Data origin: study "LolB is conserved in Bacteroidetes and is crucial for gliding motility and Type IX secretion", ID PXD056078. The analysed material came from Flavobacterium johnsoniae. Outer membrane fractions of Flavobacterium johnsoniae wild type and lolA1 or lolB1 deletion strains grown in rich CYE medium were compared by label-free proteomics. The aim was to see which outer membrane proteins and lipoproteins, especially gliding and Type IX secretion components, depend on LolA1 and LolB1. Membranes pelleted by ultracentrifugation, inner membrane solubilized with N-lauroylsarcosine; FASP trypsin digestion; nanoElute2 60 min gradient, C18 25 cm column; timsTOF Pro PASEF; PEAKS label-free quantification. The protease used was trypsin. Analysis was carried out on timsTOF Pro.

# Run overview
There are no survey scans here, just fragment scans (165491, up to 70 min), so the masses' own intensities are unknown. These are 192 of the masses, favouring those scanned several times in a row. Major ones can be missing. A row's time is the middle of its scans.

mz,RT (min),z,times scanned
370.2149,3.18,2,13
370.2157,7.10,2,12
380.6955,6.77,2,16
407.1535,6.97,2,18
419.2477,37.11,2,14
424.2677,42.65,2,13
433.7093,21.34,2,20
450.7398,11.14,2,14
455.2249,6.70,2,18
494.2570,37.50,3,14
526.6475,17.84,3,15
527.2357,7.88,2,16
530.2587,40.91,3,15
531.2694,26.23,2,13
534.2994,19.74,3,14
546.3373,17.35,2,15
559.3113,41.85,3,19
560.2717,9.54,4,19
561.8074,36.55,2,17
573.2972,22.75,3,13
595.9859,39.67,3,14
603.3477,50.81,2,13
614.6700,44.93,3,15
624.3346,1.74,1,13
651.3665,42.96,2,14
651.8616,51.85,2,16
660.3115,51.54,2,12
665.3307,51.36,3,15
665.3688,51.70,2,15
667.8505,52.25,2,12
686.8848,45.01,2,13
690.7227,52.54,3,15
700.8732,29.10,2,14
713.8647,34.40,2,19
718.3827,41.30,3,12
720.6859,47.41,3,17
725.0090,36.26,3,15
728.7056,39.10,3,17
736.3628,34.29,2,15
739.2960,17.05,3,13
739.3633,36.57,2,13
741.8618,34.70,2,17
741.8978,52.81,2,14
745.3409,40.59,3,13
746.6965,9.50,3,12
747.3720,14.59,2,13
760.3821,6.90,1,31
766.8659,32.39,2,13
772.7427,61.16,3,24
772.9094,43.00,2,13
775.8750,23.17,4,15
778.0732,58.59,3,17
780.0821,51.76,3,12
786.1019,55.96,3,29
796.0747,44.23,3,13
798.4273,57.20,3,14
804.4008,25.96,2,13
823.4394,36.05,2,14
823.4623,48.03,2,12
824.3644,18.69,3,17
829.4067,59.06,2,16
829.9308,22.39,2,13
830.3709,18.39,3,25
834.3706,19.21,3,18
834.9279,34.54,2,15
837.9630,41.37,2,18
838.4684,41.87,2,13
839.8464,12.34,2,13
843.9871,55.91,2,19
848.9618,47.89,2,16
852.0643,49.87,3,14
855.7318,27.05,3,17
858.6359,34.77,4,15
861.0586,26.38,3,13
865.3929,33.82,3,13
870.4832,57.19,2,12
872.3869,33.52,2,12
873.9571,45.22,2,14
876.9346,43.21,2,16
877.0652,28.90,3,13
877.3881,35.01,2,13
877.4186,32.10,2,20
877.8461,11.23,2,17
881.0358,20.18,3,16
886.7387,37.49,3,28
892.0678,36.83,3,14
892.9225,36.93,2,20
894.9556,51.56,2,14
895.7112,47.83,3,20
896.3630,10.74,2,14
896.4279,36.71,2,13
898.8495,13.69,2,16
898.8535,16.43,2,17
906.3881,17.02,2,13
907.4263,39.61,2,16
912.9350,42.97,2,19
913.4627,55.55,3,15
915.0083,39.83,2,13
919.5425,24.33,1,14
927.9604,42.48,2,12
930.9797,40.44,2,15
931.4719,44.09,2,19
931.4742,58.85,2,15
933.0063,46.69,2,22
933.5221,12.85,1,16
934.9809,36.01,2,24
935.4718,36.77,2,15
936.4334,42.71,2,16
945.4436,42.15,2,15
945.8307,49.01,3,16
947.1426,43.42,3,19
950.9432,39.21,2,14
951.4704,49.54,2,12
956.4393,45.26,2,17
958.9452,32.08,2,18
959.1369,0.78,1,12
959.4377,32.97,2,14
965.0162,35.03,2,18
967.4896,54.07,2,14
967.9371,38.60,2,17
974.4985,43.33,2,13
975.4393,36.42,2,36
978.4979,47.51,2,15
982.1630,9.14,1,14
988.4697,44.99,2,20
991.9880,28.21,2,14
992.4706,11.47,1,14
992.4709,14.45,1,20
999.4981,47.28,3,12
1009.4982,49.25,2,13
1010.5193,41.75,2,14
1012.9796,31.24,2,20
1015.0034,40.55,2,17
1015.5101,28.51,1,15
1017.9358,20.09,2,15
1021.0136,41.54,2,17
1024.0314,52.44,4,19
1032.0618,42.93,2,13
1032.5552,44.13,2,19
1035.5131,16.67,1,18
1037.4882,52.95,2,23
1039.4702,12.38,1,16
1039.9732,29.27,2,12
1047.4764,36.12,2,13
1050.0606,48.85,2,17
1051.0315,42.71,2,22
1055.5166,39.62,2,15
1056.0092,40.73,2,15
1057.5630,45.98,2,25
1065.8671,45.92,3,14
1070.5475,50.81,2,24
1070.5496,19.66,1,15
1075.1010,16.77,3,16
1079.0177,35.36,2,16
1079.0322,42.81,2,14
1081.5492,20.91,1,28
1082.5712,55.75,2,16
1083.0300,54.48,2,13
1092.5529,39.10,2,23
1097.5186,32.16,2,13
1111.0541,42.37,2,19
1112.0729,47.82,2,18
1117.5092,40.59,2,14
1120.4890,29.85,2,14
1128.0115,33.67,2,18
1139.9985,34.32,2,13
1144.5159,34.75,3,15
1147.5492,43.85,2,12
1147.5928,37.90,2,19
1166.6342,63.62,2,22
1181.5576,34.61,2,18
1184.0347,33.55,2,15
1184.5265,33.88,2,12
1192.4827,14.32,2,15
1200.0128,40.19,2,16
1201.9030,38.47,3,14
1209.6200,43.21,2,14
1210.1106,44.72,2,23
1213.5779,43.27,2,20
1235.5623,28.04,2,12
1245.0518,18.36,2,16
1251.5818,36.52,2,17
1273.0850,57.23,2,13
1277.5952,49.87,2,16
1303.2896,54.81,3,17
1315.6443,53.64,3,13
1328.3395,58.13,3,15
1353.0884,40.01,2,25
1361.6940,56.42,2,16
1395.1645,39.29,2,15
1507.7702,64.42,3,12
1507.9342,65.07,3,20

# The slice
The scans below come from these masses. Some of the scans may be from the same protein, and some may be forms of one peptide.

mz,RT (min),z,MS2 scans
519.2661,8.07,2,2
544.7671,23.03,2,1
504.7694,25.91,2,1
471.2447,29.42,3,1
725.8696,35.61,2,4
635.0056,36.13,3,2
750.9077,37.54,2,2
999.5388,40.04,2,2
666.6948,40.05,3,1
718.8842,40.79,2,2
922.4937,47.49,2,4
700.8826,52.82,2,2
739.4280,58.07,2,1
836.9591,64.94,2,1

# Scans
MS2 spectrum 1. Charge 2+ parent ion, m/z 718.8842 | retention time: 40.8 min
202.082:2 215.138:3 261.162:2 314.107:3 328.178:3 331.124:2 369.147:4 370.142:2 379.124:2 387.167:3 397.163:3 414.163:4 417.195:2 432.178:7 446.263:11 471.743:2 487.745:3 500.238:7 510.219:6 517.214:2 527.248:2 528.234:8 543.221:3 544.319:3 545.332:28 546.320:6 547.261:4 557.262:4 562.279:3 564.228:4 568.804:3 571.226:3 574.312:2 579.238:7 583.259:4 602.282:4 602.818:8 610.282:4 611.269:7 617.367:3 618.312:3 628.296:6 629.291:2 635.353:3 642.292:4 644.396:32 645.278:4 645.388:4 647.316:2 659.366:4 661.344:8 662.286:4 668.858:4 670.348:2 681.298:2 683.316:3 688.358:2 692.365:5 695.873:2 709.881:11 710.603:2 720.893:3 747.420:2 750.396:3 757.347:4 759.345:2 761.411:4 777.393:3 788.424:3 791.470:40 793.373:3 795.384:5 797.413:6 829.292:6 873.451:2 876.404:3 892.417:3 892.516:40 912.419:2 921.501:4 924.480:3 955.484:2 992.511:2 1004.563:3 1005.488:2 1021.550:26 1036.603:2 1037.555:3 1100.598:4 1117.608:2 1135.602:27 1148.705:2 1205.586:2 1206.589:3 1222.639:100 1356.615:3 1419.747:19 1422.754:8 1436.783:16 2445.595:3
Suggested sequence: TISNETFVVDLAK 99%
Source protein: DNA segregation ATPase FtsK/SpoIIIE, S-DNA-T family (SAMN05444388_106152, A0A1M5Q2U8)
Peak labels:
202.082: int SN
215.138: b2
331.124: int SNE
446.263: y4
527.248: b5-H2O
528.234: b5-NH3
545.332: y5
602.818: y11-H2O^2+
628.296: b6-H2O
644.396: y6
659.366: y12-H2O^2+
709.881: prec-H2O^2+
791.470: y7
793.373: b7
892.516: y8
1021.550: y9
1117.608: y10-H2O
1135.602: y10
1222.639: y11

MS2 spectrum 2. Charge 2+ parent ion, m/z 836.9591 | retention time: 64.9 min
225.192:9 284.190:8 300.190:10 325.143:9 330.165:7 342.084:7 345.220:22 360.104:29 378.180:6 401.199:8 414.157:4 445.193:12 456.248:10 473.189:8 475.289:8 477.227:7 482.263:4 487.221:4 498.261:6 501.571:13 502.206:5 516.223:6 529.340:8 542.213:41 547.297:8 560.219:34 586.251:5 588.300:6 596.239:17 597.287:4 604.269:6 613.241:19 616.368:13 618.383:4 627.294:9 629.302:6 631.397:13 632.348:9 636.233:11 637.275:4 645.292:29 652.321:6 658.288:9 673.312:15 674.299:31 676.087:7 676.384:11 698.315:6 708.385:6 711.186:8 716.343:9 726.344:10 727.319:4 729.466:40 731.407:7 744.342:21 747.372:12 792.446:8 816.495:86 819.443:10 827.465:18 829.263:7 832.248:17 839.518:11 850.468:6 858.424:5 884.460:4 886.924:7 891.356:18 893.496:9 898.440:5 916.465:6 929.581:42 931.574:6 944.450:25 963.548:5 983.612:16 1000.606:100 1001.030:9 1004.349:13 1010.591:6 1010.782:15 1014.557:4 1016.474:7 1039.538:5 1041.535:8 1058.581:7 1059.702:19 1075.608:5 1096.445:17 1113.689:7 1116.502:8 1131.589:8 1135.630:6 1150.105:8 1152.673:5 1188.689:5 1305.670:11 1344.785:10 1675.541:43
Suggested sequence: SLEDDIALSLSALGIR 99%
Source protein: DNA segregation ATPase FtsK/SpoIIIE, S-DNA-T family (SAMN05444388_106152, A0A1M5Q2U8)
Peak labels:
330.165: b3
345.220: y3
360.104: int EDD
445.193: b4
473.189: int LEDD
529.340: y5
542.213: b5-H2O
560.219: b5
616.368: y6
673.312: b6
716.343: a7
726.344: b7-H2O
729.466: y7
744.342: b7
816.495: y8
916.465: a9
929.581: y9
944.450: b9
1000.606: y10
1039.538: b10-H2O
1113.689: y11

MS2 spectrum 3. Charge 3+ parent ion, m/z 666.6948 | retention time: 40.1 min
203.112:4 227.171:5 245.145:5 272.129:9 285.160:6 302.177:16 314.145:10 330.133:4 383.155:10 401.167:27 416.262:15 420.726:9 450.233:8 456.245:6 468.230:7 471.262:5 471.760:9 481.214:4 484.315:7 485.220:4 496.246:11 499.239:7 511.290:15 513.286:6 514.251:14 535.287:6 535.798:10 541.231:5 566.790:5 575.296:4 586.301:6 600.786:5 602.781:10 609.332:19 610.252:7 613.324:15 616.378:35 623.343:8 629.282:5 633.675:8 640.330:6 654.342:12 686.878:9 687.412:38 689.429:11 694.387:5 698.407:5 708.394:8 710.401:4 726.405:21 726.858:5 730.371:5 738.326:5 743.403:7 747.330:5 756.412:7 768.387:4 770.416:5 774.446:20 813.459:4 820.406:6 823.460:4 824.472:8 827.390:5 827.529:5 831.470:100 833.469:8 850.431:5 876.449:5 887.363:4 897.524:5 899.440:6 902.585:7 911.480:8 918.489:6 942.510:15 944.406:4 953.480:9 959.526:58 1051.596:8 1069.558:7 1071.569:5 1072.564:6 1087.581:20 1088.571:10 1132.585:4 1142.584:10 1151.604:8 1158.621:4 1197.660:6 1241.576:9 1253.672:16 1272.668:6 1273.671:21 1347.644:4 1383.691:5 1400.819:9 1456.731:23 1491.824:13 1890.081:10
Suggested sequence: EAAEIIVNAQQGSASLLQR 99%
Source protein: DNA segregation ATPase FtsK/SpoIIIE, S-DNA-T family (SAMN05444388_106152, A0A1M5Q2U8)
Peak labels:
314.145: int NAQ
383.155: b4-H2O
401.167: b4
416.262: y3
471.262: y9-H2O^2+
496.246: b5-H2O
514.251: b5
535.287: y10-H2O^2+
616.378: y5
687.412: y6
698.407: a7
708.394: b7-H2O
726.405: b7
774.446: y7
813.459: y8-H2O
831.470: y8
911.480: b9
942.510: y9-NH3
959.526: y9
1087.581: y10
1158.621: y11
1272.668: y12

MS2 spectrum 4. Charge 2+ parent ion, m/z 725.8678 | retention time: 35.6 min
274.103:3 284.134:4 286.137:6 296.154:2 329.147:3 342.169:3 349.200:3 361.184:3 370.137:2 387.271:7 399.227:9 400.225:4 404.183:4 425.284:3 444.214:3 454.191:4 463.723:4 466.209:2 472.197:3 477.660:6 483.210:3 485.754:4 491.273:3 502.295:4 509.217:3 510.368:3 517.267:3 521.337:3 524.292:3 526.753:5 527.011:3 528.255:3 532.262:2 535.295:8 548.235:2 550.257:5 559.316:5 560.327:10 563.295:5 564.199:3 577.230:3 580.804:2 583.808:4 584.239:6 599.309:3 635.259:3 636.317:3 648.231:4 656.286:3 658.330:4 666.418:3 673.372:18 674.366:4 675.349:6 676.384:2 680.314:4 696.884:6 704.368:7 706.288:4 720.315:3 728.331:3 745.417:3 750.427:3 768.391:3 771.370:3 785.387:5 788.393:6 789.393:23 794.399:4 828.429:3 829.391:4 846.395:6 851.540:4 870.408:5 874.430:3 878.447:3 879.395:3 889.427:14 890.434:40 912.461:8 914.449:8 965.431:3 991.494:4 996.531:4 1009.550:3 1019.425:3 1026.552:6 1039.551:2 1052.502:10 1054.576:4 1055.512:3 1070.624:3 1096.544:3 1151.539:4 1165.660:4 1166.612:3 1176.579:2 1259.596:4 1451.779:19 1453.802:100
Suggested sequence: GDLLYTN[+0.9840]GNDVIR 98%
Source protein: DNA segregation ATPase FtsK/SpoIIIE, S-DNA-T family (SAMN05444388_106152, A0A1M5Q2U8)
Peak labels:
286.137: b3
387.271: y3
399.227: b4
502.295: y4
526.753: y9^2+
599.309: y5-NH3
673.372: y6
771.370: y7-NH3
788.393: y7
889.427: y8
1052.502: y9
1259.596: b12-NH3

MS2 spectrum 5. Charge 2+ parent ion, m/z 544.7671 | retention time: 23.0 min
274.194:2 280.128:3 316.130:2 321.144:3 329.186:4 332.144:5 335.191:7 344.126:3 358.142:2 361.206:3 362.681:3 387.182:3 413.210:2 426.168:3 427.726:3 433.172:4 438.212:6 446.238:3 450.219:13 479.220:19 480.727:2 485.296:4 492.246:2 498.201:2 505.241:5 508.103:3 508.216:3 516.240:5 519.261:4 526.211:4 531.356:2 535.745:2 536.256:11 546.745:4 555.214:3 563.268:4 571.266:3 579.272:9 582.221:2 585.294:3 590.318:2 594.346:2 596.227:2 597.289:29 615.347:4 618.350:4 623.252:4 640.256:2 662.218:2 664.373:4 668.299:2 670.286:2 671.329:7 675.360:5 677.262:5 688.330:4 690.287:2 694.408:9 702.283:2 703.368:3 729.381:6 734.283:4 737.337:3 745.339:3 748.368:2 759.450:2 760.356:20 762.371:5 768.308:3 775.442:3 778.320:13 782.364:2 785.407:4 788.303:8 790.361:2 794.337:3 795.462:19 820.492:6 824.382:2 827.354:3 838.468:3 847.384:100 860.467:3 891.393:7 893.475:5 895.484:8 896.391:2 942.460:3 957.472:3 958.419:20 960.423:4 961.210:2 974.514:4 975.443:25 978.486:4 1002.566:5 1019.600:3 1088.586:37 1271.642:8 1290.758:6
Suggested sequence: IQSYFDSTK 99%
Source protein: DNA segregation ATPase FtsK/SpoIIIE, S-DNA-T family (SAMN05444388_106152, A0A1M5Q2U8)
Peak labels:
329.186: b3
335.191: y3
426.168: int YFD
450.219: y4
479.220: y8-H2O^2+
492.246: b4
536.256: prec-NH3^2+
579.272: y5-H2O
597.289: y5
760.356: y6
847.384: y7
958.419: y8-NH3
975.443: y8

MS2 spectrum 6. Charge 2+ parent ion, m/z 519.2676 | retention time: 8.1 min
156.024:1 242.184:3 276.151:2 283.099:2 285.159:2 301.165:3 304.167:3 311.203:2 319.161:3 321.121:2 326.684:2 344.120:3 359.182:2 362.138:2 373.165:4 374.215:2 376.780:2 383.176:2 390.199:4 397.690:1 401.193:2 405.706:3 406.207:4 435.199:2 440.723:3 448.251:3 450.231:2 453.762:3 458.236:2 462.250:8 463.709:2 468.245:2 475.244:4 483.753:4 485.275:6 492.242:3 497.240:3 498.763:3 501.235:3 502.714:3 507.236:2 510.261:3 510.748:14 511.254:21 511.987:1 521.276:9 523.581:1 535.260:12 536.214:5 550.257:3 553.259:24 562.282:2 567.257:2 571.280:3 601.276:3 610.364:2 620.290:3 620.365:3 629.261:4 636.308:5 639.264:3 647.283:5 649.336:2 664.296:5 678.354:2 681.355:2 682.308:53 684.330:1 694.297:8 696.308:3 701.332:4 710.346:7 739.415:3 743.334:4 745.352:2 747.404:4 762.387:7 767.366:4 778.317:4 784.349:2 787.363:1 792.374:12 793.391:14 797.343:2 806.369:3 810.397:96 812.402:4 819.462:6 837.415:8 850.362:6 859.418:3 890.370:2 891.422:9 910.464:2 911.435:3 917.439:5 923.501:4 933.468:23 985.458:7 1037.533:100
Suggested sequence: NIKEYNEK 99%
Source protein: DNA segregation ATPase FtsK/SpoIIIE, S-DNA-T family (SAMN05444388_106152, A0A1M5Q2U8)
Peak labels:
276.151: y2
373.165: y3-NH3
390.199: y3
405.706: y6^2+
462.250: y7^2+
468.245: b4-NH3
485.275: b4
510.261: prec-H2O^2+
510.748: prec-NH3^2+
535.260: y4-H2O
553.259: y4
664.296: y5-H2O
682.308: y5
745.352: b6-NH3
762.387: b6
792.374: y6-H2O
793.391: y6-NH3
810.397: y6
891.422: b7
923.501: y7
1037.533: prec

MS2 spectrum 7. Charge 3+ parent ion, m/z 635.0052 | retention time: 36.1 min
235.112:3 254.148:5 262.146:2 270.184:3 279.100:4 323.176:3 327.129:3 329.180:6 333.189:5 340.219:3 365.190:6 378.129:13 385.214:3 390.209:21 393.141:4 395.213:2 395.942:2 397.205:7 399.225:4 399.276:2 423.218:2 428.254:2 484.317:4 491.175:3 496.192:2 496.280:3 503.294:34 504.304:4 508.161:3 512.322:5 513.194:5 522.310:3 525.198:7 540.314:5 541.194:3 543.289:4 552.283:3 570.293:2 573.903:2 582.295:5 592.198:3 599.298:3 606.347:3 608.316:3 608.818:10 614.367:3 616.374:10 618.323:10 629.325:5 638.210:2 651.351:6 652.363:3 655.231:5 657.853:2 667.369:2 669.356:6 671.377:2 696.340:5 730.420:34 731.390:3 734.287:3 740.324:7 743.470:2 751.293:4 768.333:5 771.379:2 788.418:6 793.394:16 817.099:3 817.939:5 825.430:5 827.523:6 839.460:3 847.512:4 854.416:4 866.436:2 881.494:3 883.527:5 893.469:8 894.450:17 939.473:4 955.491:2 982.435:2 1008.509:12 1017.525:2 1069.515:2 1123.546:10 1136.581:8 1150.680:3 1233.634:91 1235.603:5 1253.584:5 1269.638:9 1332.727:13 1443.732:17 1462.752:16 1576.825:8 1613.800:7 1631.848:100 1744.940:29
Suggested sequence: GTIGIEVPNKTPTMVSMK 99%
Source protein: DNA segregation ATPase FtsK/SpoIIIE, S-DNA-T family (SAMN05444388_106152, A0A1M5Q2U8)
Peak labels:
254.148: b3-H2O
329.180: b4
365.190: y3
397.205: y7^2+
399.225: int GIEV
428.254: int KTPT
496.280: b10-H2O^2+
608.316: y11-H2O^2+
608.818: y11-NH3^2+
629.325: prec-NH3^3+
652.363: b7-H2O
657.853: y12-H2O^2+
696.340: y6
731.390: y13^2+
793.394: y7
894.450: y8
1136.581: y10
1233.634: y11
1332.727: y12
1443.732: y13-H2O
1631.848: y15
1744.940: y16

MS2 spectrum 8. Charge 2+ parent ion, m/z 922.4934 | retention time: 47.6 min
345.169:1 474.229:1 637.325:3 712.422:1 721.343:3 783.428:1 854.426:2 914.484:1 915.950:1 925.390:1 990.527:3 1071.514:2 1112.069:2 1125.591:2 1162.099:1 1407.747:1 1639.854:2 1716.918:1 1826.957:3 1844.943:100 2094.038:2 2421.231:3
Suggested sequence: LIDQLEAAGIVGPFEGSK 60% or something unlisted 40%
Source protein: DNA segregation ATPase FtsK/SpoIIIE, S-DNA-T family (SAMN05444388_106152, A0A1M5Q2U8), if the peptide is right
Peak labels:
721.343: y7
783.428: b7
990.527: y10
1407.747: b14-NH3

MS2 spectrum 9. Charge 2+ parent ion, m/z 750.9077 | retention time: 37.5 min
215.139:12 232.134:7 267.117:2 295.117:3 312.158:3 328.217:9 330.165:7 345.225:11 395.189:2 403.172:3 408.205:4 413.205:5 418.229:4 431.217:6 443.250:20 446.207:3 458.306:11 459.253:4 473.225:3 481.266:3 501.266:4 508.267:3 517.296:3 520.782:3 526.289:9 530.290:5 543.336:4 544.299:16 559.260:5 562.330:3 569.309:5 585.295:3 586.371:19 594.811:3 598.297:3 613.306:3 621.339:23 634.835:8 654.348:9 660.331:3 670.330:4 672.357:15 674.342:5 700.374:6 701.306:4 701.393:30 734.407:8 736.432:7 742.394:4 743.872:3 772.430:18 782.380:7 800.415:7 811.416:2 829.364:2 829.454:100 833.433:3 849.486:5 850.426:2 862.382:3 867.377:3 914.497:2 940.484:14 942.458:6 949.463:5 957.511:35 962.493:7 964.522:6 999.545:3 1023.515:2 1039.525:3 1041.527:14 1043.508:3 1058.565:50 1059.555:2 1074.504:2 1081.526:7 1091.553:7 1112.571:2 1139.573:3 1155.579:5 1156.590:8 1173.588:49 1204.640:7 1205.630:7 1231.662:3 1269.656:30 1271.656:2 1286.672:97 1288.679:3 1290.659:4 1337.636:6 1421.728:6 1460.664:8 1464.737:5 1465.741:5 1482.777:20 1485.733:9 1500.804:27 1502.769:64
Suggested sequence: TILDTQGADQLIGR 99%
Source protein: DNA segregation ATPase FtsK/SpoIIIE, S-DNA-T family (SAMN05444388_106152, A0A1M5Q2U8)
Peak labels:
215.139: b2
312.158: int LDT-H2O
330.165: int LDT
345.225: y3
443.250: b4
458.306: y4
520.782: y10-H2O^2+
526.289: b5-H2O
544.299: b5
586.371: y5
634.835: y12-H2O^2+
654.348: b6-H2O
672.357: b6
700.374: y13^2+
701.393: y6
742.394: prec-NH3^2+
772.430: y7
800.415: b8
829.454: y8
940.484: y9-NH3
957.511: y9
1041.527: y10-NH3
1043.508: b10
1058.565: y10
1139.573: b11-NH3
1155.579: y11-H2O
1156.590: b11
1173.588: y11
1269.656: b12
1286.672: y12
1500.804: prec

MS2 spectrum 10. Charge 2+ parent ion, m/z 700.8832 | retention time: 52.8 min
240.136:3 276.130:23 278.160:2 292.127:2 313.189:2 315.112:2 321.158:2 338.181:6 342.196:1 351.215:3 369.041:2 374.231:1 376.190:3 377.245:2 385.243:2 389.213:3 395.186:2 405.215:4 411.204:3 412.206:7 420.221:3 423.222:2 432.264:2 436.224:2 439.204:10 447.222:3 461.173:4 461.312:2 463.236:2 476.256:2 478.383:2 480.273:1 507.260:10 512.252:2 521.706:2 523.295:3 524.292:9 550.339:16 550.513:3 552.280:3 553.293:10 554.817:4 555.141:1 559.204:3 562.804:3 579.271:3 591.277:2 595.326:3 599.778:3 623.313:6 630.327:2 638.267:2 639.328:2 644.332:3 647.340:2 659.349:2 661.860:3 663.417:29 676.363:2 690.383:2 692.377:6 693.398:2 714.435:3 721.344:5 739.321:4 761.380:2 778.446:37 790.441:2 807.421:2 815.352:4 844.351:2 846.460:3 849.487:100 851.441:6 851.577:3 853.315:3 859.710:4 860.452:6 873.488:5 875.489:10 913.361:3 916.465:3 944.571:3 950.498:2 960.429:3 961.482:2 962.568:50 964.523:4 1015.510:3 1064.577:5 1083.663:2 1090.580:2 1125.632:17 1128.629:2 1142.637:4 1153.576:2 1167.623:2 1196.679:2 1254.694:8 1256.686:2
Suggested sequence: FGAYLADLIVYR 99%
Source protein: DNA segregation ATPase FtsK/SpoIIIE, S-DNA-T family (SAMN05444388_106152, A0A1M5Q2U8)
Peak labels:
276.130: b3
292.127: int GAY
321.158: y2-NH3
338.181: y2
405.215: int GAYL
411.204: a4
420.221: y3-NH3
439.204: b4
550.339: y4
552.280: b5
595.326: a6
623.313: b6
663.417: y5
692.377: prec-NH3^2+
778.446: y6
849.487: y7
851.441: b8
944.571: y8-H2O
962.568: y8
964.523: b9
1125.632: y9
1196.679: y10

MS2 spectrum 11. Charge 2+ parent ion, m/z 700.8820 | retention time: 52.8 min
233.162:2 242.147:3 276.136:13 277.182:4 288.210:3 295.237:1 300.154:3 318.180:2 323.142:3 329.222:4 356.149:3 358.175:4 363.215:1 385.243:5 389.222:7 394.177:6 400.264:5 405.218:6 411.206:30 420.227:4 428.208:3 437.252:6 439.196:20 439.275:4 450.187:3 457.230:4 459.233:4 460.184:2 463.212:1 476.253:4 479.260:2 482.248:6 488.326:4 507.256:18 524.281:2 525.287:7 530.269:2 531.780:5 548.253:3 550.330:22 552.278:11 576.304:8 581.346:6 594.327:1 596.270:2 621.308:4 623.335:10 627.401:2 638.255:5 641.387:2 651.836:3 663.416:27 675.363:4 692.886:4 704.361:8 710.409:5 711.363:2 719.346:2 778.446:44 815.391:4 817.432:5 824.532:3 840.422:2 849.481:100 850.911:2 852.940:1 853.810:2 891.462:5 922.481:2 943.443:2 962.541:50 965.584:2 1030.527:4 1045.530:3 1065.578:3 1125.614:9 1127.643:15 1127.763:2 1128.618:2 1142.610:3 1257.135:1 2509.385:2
Same precursor as scan 10 and at about the same time. The peaks in common include that scan's b3, b4, b5, y4, y5, y6, y7 and y9.
Suggested sequence: FGAYLADLIVYR 99%
Source protein: DNA segregation ATPase FtsK/SpoIIIE, S-DNA-T family (SAMN05444388_106152, A0A1M5Q2U8)
Peak labels:
276.136: b3
300.154: int LAD
420.227: y3-NH3
437.252: y3
439.196: b4
524.281: a5
550.330: y4
552.278: b5
663.416: y5
778.446: y6
849.481: y7
1125.614: y9

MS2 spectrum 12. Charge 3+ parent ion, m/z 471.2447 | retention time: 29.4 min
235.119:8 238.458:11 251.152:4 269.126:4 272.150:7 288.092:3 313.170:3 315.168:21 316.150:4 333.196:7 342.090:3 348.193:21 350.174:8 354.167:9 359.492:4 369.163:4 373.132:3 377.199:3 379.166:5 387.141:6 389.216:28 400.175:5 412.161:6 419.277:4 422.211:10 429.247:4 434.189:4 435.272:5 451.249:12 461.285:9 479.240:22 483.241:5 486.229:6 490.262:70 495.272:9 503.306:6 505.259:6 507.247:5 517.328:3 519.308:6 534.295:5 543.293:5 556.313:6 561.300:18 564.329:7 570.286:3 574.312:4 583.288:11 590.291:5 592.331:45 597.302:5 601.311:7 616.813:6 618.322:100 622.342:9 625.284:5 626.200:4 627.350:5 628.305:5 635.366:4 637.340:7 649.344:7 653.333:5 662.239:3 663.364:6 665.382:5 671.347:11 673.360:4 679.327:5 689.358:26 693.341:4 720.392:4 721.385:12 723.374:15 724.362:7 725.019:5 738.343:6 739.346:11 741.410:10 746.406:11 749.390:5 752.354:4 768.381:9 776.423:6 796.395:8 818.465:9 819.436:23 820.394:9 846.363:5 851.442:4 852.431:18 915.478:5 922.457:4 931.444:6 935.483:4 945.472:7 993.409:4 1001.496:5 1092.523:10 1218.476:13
Suggested sequence: MPHLLMAGATGQGK 99%
Source protein: DNA segregation ATPase FtsK/SpoIIIE, S-DNA-T family (SAMN05444388_106152, A0A1M5Q2U8)
Peak labels:
235.119: int PH
251.152: int HL
272.150: y6-H2O^2+
315.168: y3-NH3
389.216: y4
451.249: a4
461.285: int PHLL
479.240: b4
490.262: y5
495.272: int HLLM
543.293: y6-H2O
561.300: y6
574.312: b5-H2O
592.331: b5
618.322: y7
663.364: int PHLLMA
671.347: y8-H2O
689.358: y8
723.374: b6
820.394: y9
851.442: b8
915.478: y10-H2O
922.457: b9

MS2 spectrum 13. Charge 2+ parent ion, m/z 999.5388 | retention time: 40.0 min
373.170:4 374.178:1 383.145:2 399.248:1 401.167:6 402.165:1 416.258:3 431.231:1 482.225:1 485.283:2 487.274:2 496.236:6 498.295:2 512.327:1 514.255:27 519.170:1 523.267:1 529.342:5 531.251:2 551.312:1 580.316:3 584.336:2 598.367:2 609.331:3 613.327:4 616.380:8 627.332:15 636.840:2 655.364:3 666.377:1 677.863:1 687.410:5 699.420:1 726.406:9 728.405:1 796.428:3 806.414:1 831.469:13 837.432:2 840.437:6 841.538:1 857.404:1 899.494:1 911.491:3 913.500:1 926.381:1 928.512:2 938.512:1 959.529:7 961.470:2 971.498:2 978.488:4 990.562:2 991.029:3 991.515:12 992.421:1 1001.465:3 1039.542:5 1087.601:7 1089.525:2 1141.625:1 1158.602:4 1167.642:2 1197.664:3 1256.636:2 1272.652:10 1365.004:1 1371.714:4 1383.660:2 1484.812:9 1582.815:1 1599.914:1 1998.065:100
Same neutral mass as scan 3, at another charge and at about the same time. Recurring here: scan 3's y3, y5, y6, y8, y9, y10, y11 and y12.
Suggested sequence: EAAEIIVNAQQGSASLLQR 99%
Source protein: DNA segregation ATPase FtsK/SpoIIIE, S-DNA-T family (SAMN05444388_106152, A0A1M5Q2U8)
Peak labels:
373.170: a4
401.167: b4
416.258: y3
496.236: b5-H2O
512.327: y4-NH3
514.255: b5
529.342: y4
598.367: y5-H2O
609.331: b6-H2O
616.380: y5
627.332: b6
636.840: y12^2+
677.863: y13-NH3^2+
687.410: y6
726.406: b7
831.469: y8
840.437: b8
899.494: y17^2+
911.491: b9
959.529: y9
991.029: prec-NH3^2+
1039.542: b10
1087.601: y10
1158.602: y11
1272.652: y12
1371.714: y13
1484.812: y14
1582.815: b16
1998.065: prec

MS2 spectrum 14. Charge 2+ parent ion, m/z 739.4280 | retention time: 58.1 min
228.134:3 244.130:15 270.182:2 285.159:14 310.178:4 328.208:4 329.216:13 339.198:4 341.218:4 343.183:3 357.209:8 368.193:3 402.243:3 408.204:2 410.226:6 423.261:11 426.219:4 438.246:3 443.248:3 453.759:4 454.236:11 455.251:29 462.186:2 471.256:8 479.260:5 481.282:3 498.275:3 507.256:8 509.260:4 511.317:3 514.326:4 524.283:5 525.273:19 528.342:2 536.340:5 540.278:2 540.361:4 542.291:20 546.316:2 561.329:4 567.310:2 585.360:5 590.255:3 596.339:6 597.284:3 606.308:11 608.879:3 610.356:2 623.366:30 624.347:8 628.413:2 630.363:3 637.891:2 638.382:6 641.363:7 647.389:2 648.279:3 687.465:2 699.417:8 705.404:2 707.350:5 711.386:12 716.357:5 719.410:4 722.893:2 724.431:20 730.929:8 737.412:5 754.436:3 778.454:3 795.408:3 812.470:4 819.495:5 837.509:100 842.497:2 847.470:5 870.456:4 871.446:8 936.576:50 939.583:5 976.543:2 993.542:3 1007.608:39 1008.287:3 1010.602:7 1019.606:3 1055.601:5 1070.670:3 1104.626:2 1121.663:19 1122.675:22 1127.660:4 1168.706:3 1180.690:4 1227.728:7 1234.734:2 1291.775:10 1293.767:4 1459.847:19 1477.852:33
Suggested sequence: SVGLNAVLTSLLYK 90%
Source protein: DNA segregation ATPase FtsK/SpoIIIE, S-DNA-T family (SAMN05444388_106152, A0A1M5Q2U8)
Peak labels:
228.134: int LN
244.130: b3
270.182: int VGL
310.178: y2
329.216: a4
339.198: b4-H2O
357.209: b4
423.261: y3
454.236: b5-NH3
471.256: b5
524.283: b6-H2O
525.273: b6-NH3
536.340: y4
542.291: b6
561.329: y10^2+
608.879: y11-H2O^2+
623.366: y5
624.347: b7-NH3
641.363: b7
724.431: y6
730.929: prec-NH3^2+
737.412: b8-NH3
754.436: b8
819.495: y7-H2O
837.509: y7
936.576: y8
1007.608: y9
1055.601: b11
1104.626: y10-NH3
1121.663: y10
1122.675: y10 M+1
1168.706: b12
1234.734: y11
1291.775: y12
1477.852: prec

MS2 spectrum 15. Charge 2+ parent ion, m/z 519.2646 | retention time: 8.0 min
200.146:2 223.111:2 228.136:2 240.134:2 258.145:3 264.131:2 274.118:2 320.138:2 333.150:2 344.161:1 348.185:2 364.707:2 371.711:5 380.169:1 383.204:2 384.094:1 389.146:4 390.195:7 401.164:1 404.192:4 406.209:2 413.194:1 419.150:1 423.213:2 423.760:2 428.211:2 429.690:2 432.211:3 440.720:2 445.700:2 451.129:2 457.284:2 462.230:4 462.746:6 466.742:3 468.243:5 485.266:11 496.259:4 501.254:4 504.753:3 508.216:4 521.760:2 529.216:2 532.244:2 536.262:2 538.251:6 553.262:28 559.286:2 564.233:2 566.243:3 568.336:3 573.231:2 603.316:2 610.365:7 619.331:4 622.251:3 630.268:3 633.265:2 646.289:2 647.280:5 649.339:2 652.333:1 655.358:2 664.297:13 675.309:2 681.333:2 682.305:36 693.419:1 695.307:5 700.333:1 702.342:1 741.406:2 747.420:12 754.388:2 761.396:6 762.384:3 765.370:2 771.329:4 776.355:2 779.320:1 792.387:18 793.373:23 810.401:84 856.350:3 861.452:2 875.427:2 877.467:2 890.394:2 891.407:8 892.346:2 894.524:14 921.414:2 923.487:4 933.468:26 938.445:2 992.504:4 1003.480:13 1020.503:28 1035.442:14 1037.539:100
The same precursor as scan 6 and at about the same time. Shared peaks include that scan's b4, b6, b7, y3, y4, y5, y6 and y7.
Suggested sequence: NIKEYNEK 99%
Source protein: DNA segregation ATPase FtsK/SpoIIIE, S-DNA-T family (SAMN05444388_106152, A0A1M5Q2U8)
Peak labels:
228.136: b2
258.145: y2-H2O
390.195: y3
468.243: b4-NH3
485.266: b4
553.262: y4
664.297: y5-H2O
682.305: y5
762.384: b6
792.387: y6-H2O
793.373: y6-NH3
810.401: y6
891.407: b7
923.487: y7

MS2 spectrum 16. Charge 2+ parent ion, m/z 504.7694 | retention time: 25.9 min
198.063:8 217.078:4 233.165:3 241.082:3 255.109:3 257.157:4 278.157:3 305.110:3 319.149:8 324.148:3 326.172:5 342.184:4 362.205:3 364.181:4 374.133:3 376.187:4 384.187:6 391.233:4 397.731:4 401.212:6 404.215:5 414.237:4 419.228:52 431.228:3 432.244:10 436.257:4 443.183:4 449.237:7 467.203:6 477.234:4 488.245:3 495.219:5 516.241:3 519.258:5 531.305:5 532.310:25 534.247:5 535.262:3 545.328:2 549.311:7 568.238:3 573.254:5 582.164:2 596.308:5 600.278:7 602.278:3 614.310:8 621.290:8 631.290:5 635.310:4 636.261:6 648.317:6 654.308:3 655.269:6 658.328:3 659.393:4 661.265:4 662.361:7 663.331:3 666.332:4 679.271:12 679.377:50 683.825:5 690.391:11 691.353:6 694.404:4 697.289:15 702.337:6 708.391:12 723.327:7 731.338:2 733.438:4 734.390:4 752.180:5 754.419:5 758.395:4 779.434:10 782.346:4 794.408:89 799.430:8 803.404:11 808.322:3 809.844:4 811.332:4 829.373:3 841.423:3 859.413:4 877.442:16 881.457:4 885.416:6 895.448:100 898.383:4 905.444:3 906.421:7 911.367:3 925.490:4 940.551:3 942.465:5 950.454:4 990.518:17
Suggested sequence: ITDFIGSQK 99%
Source protein: DNA segregation ATPase FtsK/SpoIIIE, S-DNA-T family (SAMN05444388_106152, A0A1M5Q2U8)
Peak labels:
362.205: y3
376.187: int DFI
401.212: y4-H2O
419.228: y4
449.237: a4
477.234: b4
532.310: y5
662.361: y6-NH3
679.377: y6
794.408: y7
877.442: y8-H2O
895.448: y8

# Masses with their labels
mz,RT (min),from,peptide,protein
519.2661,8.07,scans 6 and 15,NIKEYNEK,"DNA segregation ATPase FtsK/SpoIIIE, S-DNA-T family (A0A1M5Q2U8)"
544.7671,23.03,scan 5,IQSYFDSTK,"DNA segregation ATPase FtsK/SpoIIIE, S-DNA-T family (A0A1M5Q2U8)"
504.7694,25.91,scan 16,ITDFIGSQK,"DNA segregation ATPase FtsK/SpoIIIE, S-DNA-T family (A0A1M5Q2U8)"
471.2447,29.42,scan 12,MPHLLMAGATGQGK,"DNA segregation ATPase FtsK/SpoIIIE, S-DNA-T family (A0A1M5Q2U8)"
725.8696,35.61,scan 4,GDLLYTN[+0.9840]GNDVIR,"DNA segregation ATPase FtsK/SpoIIIE, S-DNA-T family (A0A1M5Q2U8)"
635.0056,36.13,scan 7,GTIGIEVPNKTPTMVSMK,"DNA segregation ATPase FtsK/SpoIIIE, S-DNA-T family (A0A1M5Q2U8)"
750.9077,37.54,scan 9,TILDTQGADQLIGR,"DNA segregation ATPase FtsK/SpoIIIE, S-DNA-T family (A0A1M5Q2U8)"
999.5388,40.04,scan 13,EAAEIIVNAQQGSASLLQR,"DNA segregation ATPase FtsK/SpoIIIE, S-DNA-T family (A0A1M5Q2U8)"
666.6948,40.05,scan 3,EAAEIIVNAQQGSASLLQR,"DNA segregation ATPase FtsK/SpoIIIE, S-DNA-T family (A0A1M5Q2U8)"
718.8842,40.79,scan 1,TISNETFVVDLAK,"DNA segregation ATPase FtsK/SpoIIIE, S-DNA-T family (A0A1M5Q2U8)"
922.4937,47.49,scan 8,LIDQLEAAGIVGPFEGSK (uncertain),"DNA segregation ATPase FtsK/SpoIIIE, S-DNA-T family (A0A1M5Q2U8), if the peptide is right"
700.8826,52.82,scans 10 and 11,FGAYLADLIVYR,"DNA segregation ATPase FtsK/SpoIIIE, S-DNA-T family (A0A1M5Q2U8)"
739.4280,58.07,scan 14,SVGLNAVLTSLLYK,"DNA segregation ATPase FtsK/SpoIIIE, S-DNA-T family (A0A1M5Q2U8)"
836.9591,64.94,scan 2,SLEDDIALSLSALGIR,"DNA segregation ATPase FtsK/SpoIIIE, S-DNA-T family (A0A1M5Q2U8)"

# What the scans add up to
- Scans 1, 2, 3, 4, 5, 6, 7, 9, 10, 11, 12, 13, 14, 15 and 16: 12 peptides of DNA segregation ATPase FtsK/SpoIIIE, S-DNA-T family (SAMN05444388_106152, A0A1M5Q2U8). These scans cover residues 81-92, 193-201, 396-411, 420-437, 459-499, 570-577, 667-693, 707-715 and 748-766 of its 816 residues. Scan 8 may belong here too.